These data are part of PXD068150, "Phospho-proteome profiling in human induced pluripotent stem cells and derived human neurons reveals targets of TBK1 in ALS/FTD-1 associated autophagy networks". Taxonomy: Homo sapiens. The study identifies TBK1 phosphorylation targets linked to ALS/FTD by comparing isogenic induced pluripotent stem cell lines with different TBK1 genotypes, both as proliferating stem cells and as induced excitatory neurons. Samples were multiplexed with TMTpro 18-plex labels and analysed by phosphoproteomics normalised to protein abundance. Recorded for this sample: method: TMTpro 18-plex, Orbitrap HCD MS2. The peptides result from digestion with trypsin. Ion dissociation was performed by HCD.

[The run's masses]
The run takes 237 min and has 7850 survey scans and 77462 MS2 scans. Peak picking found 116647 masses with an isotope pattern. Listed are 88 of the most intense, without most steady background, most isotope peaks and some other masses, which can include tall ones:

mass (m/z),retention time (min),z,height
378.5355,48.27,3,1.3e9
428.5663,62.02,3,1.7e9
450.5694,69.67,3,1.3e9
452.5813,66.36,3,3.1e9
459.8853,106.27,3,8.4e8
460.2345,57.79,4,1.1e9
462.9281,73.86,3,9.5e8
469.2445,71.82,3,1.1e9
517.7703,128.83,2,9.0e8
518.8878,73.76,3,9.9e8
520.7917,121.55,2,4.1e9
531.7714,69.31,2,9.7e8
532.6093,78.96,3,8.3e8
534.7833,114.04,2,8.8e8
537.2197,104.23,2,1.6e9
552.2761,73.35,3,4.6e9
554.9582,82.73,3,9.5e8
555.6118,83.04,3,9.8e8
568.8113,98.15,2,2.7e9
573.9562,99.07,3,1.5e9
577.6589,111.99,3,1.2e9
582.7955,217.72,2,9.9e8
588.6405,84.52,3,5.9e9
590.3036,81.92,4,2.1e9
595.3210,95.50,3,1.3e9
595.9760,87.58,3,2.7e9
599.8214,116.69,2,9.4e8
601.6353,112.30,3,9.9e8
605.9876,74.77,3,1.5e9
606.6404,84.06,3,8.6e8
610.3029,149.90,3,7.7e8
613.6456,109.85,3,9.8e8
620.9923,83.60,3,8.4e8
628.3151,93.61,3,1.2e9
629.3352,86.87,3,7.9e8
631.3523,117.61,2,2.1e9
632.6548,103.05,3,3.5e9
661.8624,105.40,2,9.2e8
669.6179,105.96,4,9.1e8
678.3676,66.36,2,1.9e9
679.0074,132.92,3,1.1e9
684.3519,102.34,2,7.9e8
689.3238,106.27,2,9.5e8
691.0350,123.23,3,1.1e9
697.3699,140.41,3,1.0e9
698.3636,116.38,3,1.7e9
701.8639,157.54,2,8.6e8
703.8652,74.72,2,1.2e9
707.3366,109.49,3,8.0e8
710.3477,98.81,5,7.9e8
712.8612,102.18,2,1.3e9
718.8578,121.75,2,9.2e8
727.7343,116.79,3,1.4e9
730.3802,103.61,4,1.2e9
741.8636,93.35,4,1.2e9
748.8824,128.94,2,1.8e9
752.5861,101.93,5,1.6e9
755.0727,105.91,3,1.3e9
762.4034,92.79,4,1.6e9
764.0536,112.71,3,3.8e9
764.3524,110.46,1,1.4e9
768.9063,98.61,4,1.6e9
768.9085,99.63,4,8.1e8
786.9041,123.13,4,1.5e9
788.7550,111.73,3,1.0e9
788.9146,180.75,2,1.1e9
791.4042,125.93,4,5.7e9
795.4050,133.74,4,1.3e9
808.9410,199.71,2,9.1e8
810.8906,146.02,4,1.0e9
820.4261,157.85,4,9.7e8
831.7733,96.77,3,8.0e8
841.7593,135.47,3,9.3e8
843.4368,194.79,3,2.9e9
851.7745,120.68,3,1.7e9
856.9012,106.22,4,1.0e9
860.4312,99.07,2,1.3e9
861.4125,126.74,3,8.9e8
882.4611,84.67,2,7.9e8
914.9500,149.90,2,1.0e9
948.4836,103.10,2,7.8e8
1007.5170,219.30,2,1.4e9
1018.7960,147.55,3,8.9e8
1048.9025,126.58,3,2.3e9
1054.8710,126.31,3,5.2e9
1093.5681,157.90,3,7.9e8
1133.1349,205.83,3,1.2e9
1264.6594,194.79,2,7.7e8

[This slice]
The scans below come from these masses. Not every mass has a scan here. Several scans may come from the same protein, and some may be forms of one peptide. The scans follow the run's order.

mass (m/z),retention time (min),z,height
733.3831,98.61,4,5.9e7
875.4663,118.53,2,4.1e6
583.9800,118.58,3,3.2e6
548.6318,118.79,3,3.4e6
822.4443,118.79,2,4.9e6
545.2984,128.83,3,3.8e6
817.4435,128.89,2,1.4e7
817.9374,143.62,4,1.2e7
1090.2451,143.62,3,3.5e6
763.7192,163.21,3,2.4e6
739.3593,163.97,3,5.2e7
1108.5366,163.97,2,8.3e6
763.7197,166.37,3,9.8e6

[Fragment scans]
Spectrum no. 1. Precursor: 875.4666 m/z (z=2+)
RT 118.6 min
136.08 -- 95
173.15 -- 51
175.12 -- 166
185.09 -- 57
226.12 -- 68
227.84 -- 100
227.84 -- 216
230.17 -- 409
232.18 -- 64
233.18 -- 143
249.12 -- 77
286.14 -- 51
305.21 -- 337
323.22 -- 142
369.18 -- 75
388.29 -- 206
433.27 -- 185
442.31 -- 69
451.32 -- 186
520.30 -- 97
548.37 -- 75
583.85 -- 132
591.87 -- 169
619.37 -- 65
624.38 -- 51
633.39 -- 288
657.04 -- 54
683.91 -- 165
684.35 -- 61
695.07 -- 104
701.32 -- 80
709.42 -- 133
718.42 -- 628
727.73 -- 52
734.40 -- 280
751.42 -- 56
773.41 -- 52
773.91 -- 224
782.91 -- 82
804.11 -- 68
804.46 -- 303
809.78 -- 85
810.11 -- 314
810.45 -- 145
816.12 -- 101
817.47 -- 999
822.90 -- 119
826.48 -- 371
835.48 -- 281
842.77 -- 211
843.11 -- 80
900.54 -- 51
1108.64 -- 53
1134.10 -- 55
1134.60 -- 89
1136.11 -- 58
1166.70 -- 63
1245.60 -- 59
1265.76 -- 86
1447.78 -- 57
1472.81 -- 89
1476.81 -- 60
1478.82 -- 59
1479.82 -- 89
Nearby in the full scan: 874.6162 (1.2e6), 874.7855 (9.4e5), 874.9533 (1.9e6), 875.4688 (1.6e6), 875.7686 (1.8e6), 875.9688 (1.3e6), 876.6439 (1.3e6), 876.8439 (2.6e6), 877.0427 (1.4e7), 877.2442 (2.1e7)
Suggested sequence: (+304.21)-QSVDK(+304.21)VTS(+79.97)PT
Conf.: 95%
Fragment matches: y(3)-98 at 286.14; intact tag at 305.21; b(1) at 433.27; b(2) at 520.30; b(5)(2+) at 583.85; b(3) at 619.37; b(6)-18(2+) at 624.38; b(6)(2+) at 633.39; b(7)(2+) at 683.91; b(8)-98(2+) at 718.42; b(4) at 734.40; parent-98(2+) at 826.48; b(5) at 1166.70; b(6) at 1265.76

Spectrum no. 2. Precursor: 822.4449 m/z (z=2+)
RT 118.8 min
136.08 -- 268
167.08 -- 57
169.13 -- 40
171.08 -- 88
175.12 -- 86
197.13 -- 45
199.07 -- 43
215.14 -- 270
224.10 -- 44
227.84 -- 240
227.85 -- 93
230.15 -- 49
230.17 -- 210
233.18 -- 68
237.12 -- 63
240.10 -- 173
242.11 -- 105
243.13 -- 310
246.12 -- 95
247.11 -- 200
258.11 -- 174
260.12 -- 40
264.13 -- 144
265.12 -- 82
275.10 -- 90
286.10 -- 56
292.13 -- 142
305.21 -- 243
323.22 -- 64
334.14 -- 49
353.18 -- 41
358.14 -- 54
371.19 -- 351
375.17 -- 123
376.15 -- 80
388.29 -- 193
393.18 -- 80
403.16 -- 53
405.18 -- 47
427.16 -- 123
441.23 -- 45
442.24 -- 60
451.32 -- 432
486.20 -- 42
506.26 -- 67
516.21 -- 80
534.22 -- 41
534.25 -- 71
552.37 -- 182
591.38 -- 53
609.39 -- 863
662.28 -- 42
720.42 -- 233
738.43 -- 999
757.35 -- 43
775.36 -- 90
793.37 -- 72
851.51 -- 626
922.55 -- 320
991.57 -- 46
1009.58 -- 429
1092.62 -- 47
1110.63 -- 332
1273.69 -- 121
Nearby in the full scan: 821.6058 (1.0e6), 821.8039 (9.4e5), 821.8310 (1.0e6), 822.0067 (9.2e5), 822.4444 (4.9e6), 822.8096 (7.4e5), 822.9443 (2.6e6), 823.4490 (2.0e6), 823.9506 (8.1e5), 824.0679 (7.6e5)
Suggested sequence: LEQYTSAIEGTK(+304.21)
Conf.: 99%
Fragment matches: Y immonium at 136.08; a(2) at 215.14; int(YT-28) at 237.12; int(EQ-18) at 240.10; int(TSA-18) at 242.11; b(2) at 243.13; int(YT-18) at 247.11; int(EQ) at 258.11; int(TSA) at 260.12; int(QY-28) at 264.13; int(YT) at 265.12; int(QY) at 292.13; intact tag at 305.21; b(3)-18 at 353.18; b(3) at 371.19; int(QYT-18) at 375.17; int(QYT) at 393.18; y(1) at 451.32; a(4) at 506.26; b(4) at 534.25; y(2) at 552.37; y(3)-18 at 591.38; y(3) at 609.39; y(4)-18 at 720.42; y(4) at 738.43; b(7)-18 at 775.36; b(7) at 793.37; y(5) at 851.51; y(6) at 922.55; y(7)-18 at 991.57; y(7) at 1009.58; y(8)-18 at 1092.62; y(8) at 1110.63; y(9) at 1273.69

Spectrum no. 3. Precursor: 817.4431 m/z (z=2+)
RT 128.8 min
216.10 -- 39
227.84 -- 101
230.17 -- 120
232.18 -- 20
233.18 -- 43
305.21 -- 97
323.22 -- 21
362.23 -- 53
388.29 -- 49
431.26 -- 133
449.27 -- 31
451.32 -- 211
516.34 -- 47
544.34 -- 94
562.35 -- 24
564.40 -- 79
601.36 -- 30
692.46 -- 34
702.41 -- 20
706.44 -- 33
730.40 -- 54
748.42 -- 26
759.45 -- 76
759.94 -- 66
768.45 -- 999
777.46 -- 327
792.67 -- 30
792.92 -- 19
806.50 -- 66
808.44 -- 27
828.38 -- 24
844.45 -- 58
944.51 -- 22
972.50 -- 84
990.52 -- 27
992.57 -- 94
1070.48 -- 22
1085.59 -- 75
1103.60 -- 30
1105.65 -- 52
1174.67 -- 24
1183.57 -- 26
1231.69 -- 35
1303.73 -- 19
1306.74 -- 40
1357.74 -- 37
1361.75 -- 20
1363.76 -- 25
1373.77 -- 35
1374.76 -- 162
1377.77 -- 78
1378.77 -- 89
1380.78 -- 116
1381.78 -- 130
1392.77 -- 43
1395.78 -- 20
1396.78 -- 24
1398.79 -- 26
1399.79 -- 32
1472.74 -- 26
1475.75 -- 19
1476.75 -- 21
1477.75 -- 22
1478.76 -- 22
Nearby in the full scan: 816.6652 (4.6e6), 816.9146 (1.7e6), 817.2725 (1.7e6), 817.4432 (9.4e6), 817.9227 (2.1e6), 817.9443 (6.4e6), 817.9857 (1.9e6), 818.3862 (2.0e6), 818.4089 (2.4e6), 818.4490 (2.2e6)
Suggested sequence: (+304.21)-GS(+79.97)IGENQIK(+304.21)
Conf.: 99%
Fragment matches: intact tag at 305.21; b(1) at 362.23; b(2)-98 at 431.26; y(1) at 451.32; b(3)-98 at 544.34; y(2) at 564.40; b(4)-98 at 601.36; y(3) at 692.46; b(5)-98 at 730.40; parent-98(2+) at 768.45; y(4) at 806.50; parent-18(2+) at 808.44; b(5) at 828.38; b(6)-98 at 844.45; b(7)-98 at 972.50; y(6) at 992.57; b(7) at 1070.48; b(8)-98 at 1085.59; y(7) at 1105.65; y(8)-98 at 1174.67; b(8) at 1183.57

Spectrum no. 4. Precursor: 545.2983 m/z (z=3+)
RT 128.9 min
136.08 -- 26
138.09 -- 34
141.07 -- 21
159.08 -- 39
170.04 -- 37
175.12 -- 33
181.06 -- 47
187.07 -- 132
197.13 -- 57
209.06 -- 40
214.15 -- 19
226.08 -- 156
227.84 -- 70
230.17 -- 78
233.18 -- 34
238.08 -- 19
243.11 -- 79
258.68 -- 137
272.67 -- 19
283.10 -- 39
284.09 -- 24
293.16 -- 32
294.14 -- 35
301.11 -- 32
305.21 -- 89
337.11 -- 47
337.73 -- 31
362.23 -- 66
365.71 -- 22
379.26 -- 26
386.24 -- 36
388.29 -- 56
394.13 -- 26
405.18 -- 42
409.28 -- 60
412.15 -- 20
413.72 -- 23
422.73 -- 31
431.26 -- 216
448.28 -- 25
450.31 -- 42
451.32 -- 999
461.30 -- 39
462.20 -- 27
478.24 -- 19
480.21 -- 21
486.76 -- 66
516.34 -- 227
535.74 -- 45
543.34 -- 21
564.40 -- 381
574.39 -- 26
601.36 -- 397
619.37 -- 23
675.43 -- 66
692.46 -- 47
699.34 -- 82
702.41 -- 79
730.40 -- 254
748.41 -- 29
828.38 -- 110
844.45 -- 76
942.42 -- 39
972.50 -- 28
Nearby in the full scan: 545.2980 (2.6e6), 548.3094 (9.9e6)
The same neutral mass as scan 3, in a different charge state and at about the same time. Shared peaks include that scan's b(1), b(5), y(1), y(2) and y(3).
Suggested sequence: (+304.21)-GS(+79.97)IGENQIK(+304.21)
Conf.: 99%
Fragment matches: int(GE-28) at 159.08; int(GE) at 187.07; int(NQ) at 243.11; int(GEN-18) at 283.10; int(GEN) at 301.11; intact tag at 305.21; b(1) at 362.23; b(2)-98 at 431.26; y(1) at 451.32; y(2) at 564.40; b(4)-98 at 601.36; y(3)-17 at 675.43; y(3) at 692.46; b(4) at 699.34; b(5)-98 at 730.40; b(5) at 828.38; b(6)-98 at 844.45; b(6) at 942.42; b(7)-98 at 972.50

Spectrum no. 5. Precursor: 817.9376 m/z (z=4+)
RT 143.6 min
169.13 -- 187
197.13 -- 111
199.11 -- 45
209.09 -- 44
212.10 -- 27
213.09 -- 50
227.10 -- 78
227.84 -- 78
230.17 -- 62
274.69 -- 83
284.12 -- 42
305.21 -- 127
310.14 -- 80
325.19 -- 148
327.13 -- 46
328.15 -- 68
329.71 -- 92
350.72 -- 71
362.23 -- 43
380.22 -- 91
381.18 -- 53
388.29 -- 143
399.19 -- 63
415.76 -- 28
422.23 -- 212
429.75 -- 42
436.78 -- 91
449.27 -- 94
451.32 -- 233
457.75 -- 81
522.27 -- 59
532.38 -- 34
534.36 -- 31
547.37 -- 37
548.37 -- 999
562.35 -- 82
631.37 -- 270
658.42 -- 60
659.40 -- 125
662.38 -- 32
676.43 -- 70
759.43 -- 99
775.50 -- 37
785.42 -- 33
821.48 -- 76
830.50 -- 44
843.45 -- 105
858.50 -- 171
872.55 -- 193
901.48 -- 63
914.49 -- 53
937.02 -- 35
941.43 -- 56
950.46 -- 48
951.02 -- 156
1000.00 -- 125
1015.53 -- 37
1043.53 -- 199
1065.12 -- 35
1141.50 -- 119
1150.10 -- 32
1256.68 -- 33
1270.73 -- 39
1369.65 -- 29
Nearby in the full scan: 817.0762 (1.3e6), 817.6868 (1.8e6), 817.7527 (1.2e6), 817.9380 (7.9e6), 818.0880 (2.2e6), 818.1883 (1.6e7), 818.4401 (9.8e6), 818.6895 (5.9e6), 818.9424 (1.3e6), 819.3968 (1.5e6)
Suggested sequence: (+304.21)-GSIS(+79.97)PDAEPNDK(+304.21)VPETAPVQPK(+304.21)
Conf.: 99%
Fragment matches: int(VP-28) at 169.13; int(VP) at 197.13; int(EP-28) at 199.11; int(EP-18) at 209.09; int(PN) at 212.10; int(PD) at 213.09; int(EP) at 227.10; y(2)(2+) at 274.69; int(PDA) at 284.12; intact tag at 305.21; int(PET-18) at 310.14; int(PVQ) at 325.19; int(PND) at 327.13; int(PET) at 328.15; b(1) at 362.23; int(PETA) at 399.19; y(5)(2+) at 436.78; b(2) at 449.27; y(1) at 451.32; int(K(+304.21)V) at 532.38; a(3) at 534.36; y(2) at 548.37; b(3) at 562.35; b(4)-98 at 631.37; y(3)-18 at 658.42; y(3)-17 at 659.40; int(NDK(+304.21)) at 662.38; y(3) at 676.43; int(PNDK(+304.21)) at 759.43; y(4) at 775.50; b(6)-98 at 843.45; int(PNDK(+304.21)V) at 858.50; y(5) at 872.55; b(12)-98(2+) at 901.48; b(7)-98 at 914.49; b(6) at 941.43; b(12)(2+) at 950.46; b(13)-98(2+) at 951.02; b(13)(2+) at 1000.00; b(8)-98 at 1043.53; b(8) at 1141.50; b(17)-98(2+) at 1150.10; y(9) at 1270.73; b(11)-98 at 1369.65

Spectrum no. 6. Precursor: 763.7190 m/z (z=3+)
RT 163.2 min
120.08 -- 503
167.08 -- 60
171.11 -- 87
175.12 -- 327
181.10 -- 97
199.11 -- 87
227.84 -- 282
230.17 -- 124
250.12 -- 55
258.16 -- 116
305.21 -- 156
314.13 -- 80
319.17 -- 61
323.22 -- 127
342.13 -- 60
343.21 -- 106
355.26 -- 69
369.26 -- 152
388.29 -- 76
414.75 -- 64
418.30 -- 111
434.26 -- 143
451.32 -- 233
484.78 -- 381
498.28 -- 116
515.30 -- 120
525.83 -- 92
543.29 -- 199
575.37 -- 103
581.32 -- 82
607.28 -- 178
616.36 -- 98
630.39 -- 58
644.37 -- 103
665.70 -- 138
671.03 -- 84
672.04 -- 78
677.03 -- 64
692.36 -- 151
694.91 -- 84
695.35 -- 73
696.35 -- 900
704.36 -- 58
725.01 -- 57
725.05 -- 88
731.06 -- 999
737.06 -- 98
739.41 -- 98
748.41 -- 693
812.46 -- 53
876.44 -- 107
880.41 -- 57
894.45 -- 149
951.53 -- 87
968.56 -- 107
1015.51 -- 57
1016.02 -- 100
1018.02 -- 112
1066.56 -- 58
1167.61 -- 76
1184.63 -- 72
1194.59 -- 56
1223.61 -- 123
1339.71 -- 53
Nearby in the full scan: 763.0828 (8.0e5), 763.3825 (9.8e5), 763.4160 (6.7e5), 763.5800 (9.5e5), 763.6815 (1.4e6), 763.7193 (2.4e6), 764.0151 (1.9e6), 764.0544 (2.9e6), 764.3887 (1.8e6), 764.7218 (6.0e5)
Suggested sequence: (+304.21)-EFDPTITDAS(+79.97)LSLPSRR
Conf.: 85%
Not ruled out: (+304.21)-EFDPTITDASLS(+79.97)LPSRR (confidence 10%)
The site of the modification is ambiguous.
Fragment matches for the leading candidate: F immonium at 120.08; int(PT-28) at 171.11; y(1) at 175.12; int(PT-18) at 181.10; int(PT) at 199.11; y(4)(2+) at 258.16; intact tag at 305.21; int(DPT) at 314.13; y(7)(2+) at 414.75; b(1) at 434.26; y(9)-98(2+) at 484.78; y(4)-17 at 498.28; y(4) at 515.30; b(2) at 581.32; b(3) at 696.35; parent-98(3+) at 731.06; y(14)-98(2+) at 748.41; b(5)-18 at 876.44; b(5) at 894.45; y(9)-98 at 968.56; y(11)-98 at 1184.63; b(8) at 1223.61

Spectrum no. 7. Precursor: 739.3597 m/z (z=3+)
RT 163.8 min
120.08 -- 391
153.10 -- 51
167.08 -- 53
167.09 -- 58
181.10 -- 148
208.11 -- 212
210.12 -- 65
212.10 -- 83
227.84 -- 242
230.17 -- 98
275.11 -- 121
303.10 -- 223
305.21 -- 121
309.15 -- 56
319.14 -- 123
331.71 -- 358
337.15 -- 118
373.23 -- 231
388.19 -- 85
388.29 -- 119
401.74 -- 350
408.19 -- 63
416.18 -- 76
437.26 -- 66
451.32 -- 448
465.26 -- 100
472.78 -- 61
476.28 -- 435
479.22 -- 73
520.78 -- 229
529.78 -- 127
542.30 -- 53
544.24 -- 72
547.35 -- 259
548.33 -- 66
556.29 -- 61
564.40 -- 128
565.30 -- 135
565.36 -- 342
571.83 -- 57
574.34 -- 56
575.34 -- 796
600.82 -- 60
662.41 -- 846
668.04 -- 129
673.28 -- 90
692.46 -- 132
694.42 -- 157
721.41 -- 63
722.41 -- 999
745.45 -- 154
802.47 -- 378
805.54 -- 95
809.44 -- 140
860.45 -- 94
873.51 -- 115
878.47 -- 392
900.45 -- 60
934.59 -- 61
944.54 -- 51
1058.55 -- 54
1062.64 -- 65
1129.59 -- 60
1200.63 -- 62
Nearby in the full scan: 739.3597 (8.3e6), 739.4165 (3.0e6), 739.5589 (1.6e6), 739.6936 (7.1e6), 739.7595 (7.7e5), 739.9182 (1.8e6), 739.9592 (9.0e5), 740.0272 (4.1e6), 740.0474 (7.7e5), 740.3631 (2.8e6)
Suggested sequence: (+304.21)-GNVFSS(+79.97)PTAAGT(+79.97)PNK(+304.21)
Conf.: 98%
Fragment matches: F immonium at 120.08; int(PN) at 212.10; intact tag at 305.21; y(3)(2+) at 331.71; y(4)-98(2+) at 373.23; y(5)-98(2+) at 401.74; y(6)-98(2+) at 437.26; y(1) at 451.32; y(7)-98(2+) at 472.78; b(2) at 476.28; a(3) at 547.35; y(2)-17 at 548.33; y(2) at 565.36; y(9)-98(2+) at 571.83; b(3) at 575.34; y(3) at 662.41; a(4) at 694.42; b(4) at 722.41; y(4)-98 at 745.45; y(5)-98 at 802.47; b(5) at 809.44; y(6)-98 at 873.51; b(6)-98 at 878.47; y(5) at 900.45; y(7)-98 at 944.54

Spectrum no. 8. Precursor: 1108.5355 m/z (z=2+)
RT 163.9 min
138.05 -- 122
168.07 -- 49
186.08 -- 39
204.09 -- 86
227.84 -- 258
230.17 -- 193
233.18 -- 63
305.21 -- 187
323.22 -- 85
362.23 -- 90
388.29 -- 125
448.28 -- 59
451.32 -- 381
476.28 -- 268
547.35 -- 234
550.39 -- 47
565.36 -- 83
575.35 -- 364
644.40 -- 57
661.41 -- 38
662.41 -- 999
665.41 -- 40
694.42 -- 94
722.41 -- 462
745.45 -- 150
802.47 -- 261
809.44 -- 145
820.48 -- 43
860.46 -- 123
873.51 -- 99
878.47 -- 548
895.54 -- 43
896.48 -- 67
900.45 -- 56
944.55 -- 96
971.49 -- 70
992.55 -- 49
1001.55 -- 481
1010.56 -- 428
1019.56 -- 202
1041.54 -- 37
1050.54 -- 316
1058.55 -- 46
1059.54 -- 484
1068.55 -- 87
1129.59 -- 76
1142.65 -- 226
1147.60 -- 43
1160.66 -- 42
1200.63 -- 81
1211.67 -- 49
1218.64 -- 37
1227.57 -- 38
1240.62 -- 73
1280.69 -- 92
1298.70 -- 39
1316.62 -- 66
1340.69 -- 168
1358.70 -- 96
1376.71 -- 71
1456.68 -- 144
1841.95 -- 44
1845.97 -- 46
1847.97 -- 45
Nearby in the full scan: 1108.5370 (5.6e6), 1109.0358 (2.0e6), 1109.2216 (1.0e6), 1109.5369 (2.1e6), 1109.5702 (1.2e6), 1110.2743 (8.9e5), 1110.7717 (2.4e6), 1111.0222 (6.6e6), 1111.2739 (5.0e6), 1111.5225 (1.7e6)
The same neutral mass as scan 7, at another charge and at about the same time. Recurring here: scan 7's b(2), b(3), b(4), b(5), y(1), y(2), y(3) and y(5).
Suggested sequence: (+304.21)-GNVFSS(+79.97)PTAAGT(+79.97)PNK(+304.21)
Conf.: 99%
Fragment matches: intact tag at 305.21; b(1) at 362.23; a(2) at 448.28; y(1) at 451.32; b(2) at 476.28; a(3) at 547.35; y(2) at 565.36; b(3) at 575.35; y(3)-18 at 644.40; y(3) at 662.41; a(4) at 694.42; b(4) at 722.41; y(4)-98 at 745.45; y(5)-98 at 802.47; b(5) at 809.44; y(6)-98 at 873.51; b(6)-98 at 878.47; y(5) at 900.45; y(7)-98 at 944.55; y(6) at 971.49; parent-98(2+) at 1059.54; y(9)-98 at 1142.65; b(9)-98 at 1147.60; b(10)-98 at 1218.64; b(9)-18 at 1227.57; y(9) at 1240.62; b(10) at 1316.62; b(12)-98 at 1456.68

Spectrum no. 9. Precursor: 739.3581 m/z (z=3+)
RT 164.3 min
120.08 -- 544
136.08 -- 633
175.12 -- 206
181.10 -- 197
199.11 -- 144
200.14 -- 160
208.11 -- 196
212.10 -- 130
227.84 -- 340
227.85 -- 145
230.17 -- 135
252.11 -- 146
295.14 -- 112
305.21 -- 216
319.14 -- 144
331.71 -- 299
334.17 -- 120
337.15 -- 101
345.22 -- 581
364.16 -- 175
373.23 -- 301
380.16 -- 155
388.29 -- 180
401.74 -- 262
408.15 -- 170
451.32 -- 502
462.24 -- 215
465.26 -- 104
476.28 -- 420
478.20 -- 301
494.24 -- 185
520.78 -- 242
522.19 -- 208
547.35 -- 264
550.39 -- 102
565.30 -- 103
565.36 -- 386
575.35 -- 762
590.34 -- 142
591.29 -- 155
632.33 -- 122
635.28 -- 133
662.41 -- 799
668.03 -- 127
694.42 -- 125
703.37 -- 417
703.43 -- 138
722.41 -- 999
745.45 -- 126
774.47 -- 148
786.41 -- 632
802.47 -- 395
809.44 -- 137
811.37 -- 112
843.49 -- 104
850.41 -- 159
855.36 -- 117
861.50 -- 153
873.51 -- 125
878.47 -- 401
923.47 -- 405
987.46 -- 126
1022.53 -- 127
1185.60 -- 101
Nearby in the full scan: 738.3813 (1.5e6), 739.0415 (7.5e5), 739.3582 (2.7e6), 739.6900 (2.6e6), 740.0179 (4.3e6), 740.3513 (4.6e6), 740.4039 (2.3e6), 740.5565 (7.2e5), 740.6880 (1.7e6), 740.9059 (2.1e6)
Same neutral mass as scan 8, in a different charge state and at about the same time. Recurring here: scan 8's b(2), b(3), b(4), b(5), y(1), y(2) and y(3).
Suggested sequence: (+304.21)-GNVFSS(+79.97)PTAAGT(+79.97)PNK(+304.21)
Conf.: 98%
Fragment matches: F immonium at 120.08; int(PT-18) at 181.10; int(PT) at 199.11; int(PN) at 212.10; intact tag at 305.21; y(3)(2+) at 331.71; int(VFS) at 334.17; y(4)-98(2+) at 373.23; y(5)-98(2+) at 401.74; y(1) at 451.32; b(2) at 476.28; a(3) at 547.35; y(2) at 565.36; b(3) at 575.35; y(3) at 662.41; a(4) at 694.42; b(4) at 722.41; y(4)-98 at 745.45; y(5)-98 at 802.47; b(5) at 809.44; y(6)-98 at 873.51; b(6)-98 at 878.47

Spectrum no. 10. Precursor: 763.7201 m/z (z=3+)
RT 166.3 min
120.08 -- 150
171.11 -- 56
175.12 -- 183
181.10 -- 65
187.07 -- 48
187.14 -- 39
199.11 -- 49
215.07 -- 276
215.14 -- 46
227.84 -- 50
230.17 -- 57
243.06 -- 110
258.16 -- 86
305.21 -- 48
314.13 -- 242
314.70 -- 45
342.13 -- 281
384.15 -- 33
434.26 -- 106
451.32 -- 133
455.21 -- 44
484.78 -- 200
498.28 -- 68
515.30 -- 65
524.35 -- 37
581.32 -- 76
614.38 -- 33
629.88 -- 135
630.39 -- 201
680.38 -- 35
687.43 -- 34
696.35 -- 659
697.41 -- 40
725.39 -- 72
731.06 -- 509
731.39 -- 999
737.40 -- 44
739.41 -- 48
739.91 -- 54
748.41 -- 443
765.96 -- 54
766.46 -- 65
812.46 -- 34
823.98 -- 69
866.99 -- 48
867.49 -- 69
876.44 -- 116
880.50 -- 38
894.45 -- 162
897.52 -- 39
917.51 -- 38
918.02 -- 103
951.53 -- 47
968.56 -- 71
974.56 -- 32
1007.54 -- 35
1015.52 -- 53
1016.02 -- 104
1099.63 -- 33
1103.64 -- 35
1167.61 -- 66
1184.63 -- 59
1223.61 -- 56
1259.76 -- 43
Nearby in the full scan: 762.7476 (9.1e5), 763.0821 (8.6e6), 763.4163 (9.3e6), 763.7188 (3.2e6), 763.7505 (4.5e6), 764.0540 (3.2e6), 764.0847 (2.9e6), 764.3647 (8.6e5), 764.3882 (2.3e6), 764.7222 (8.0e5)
Same precursor as scan 6, but 3 min later. A modification may sit on another residue here, which would move the fragments between the two sites. Shared peaks include scan 6's b(1), b(2), b(3), b(5), b(8), y(1), y(4) and y(4)(2+).
Suggested sequence: (+304.21)-EFDPTITDASLS(+79.97)LPSRR
Conf.: 85%
Not ruled out: (+304.21)-EFDPTITDAS(+79.97)LSLPSRR (confidence 15%)
The site of the modification is ambiguous.
Fragment matches for the leading candidate: F immonium at 120.08; int(PT-28) at 171.11; y(1) at 175.12; int(PT-18) at 181.10; int(DA) at 187.07; int(TI-28) at 187.14; int(PT) at 199.11; int(TI) at 215.14; y(4)(2+) at 258.16; intact tag at 305.21; int(DPT) at 314.13; y(5)(2+) at 314.70; b(1) at 434.26; y(9)-98(2+) at 484.78; y(4)-17 at 498.28; y(4) at 515.30; b(2) at 581.32; b(3) at 696.35; y(6)-98 at 697.41; parent-98(3+) at 731.06; parent-98(3+) 13C at 731.39; y(14)-98(2+) at 748.41; b(5)-18 at 876.44; b(5) at 894.45; y(8)-98 at 897.52; y(9)-98 at 968.56; b(6) at 1007.54; y(11)-98 at 1184.63; b(8) at 1223.61

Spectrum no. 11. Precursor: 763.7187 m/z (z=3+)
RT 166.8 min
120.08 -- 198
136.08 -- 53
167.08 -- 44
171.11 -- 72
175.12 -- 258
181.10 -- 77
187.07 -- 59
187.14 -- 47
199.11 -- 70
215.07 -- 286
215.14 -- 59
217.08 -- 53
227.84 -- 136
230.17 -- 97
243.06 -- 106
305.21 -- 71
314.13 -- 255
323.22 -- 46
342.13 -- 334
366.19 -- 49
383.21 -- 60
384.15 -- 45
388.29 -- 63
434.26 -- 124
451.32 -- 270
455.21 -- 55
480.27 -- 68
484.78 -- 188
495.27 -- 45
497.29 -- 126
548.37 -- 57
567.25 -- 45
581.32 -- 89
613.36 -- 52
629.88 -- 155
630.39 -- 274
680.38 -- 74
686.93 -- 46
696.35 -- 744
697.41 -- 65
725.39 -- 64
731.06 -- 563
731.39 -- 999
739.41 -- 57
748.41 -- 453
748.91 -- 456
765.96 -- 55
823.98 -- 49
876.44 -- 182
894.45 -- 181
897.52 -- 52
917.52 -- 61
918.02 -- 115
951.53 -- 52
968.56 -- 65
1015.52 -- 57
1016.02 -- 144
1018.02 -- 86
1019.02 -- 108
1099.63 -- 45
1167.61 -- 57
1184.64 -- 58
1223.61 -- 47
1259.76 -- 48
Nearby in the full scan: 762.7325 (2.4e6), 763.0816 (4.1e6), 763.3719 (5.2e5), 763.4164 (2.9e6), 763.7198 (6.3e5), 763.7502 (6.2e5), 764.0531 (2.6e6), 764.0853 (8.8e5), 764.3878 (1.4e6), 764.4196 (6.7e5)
Same precursor as scan 6, but 4 min later. A modification may sit on another residue here, which would move the fragments between the two sites. Recurring here: that scan's b(1), b(2), b(3), b(5), b(8) and y(1).
Suggested sequence: (+304.21)-EFDPTITDASLSLPS(+79.97)RR
Conf.: 90%
Not ruled out: (+304.21)-EFDPTITDASLS(+79.97)LPSRR (confidence 5%)
The site of the modification is ambiguous.
Fragment matches for the leading candidate: F immonium at 120.08; y(1) at 175.12; intact tag at 305.21; int(DPT) at 314.13; b(1) at 434.26; y(9)-98(2+) at 484.78; y(4)-98 at 497.29; b(2) at 581.32; b(3) at 696.35; y(6)-98 at 697.41; parent-98(3+) at 731.06; parent-98(3+) 13C at 731.39; y(14)-98(2+) at 748.41; y(14)-98(2+) 13C at 748.91; b(5)-18 at 876.44; b(5) at 894.45; y(8)-98 at 897.52; y(9)-98 at 968.56; y(11)-98 at 1184.64; b(8) at 1223.61

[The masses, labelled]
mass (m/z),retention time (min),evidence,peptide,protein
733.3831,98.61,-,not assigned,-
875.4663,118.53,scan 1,(+304.21)-QSVDK(+304.21)VTS(+79.97)PT,CALD1 (or a close relative)
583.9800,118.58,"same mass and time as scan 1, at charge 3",(+304.21)-QSVDK(+304.21)VTS(+79.97)PT,CALD1 (or a close relative)
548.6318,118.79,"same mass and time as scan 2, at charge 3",LEQYTSAIEGTK(+304.21),CALD1 (or a close relative)
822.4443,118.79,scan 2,LEQYTSAIEGTK(+304.21),CALD1 (or a close relative)
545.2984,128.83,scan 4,(+304.21)-GS(+79.97)IGENQIK(+304.21),CALD1
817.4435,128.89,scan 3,(+304.21)-GS(+79.97)IGENQIK(+304.21),CALD1
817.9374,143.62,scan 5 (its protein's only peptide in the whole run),(+304.21)-GSIS(+79.97)PDAEPNDK(+304.21)VPETAPVQPK(+304.21),FHOD3 (rests on one peptide)
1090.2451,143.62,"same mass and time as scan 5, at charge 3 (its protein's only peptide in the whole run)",(+304.21)-GSIS(+79.97)PDAEPNDK(+304.21)VPETAPVQPK(+304.21),FHOD3 (rests on one peptide)
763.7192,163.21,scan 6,(+304.21)-EFDPTITDAS(+79.97)LSLPSRR (site uncertain),CALD1 (or a close relative)
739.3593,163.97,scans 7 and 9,(+304.21)-GNVFSS(+79.97)PTAAGT(+79.97)PNK(+304.21),CALD1 (or a close relative)
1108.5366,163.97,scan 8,(+304.21)-GNVFSS(+79.97)PTAAGT(+79.97)PNK(+304.21),CALD1 (or a close relative)
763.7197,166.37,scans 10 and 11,(+304.21)-EFDPTITDASLSLPS(+79.97)RR (site uncertain),CALD1 (or a close relative)

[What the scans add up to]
- Scans 1, 2, 3, 4, 6, 7, 8, 9, 10 and 11: 5 peptides of Isoform 4 of Caldesmon (CALD1, Q05682-4). These scans cover residues 120-136, 201-209, 424-435, 464-478 and 527-536 of its 538 residues. 4 of the peptides could also come from a close relative.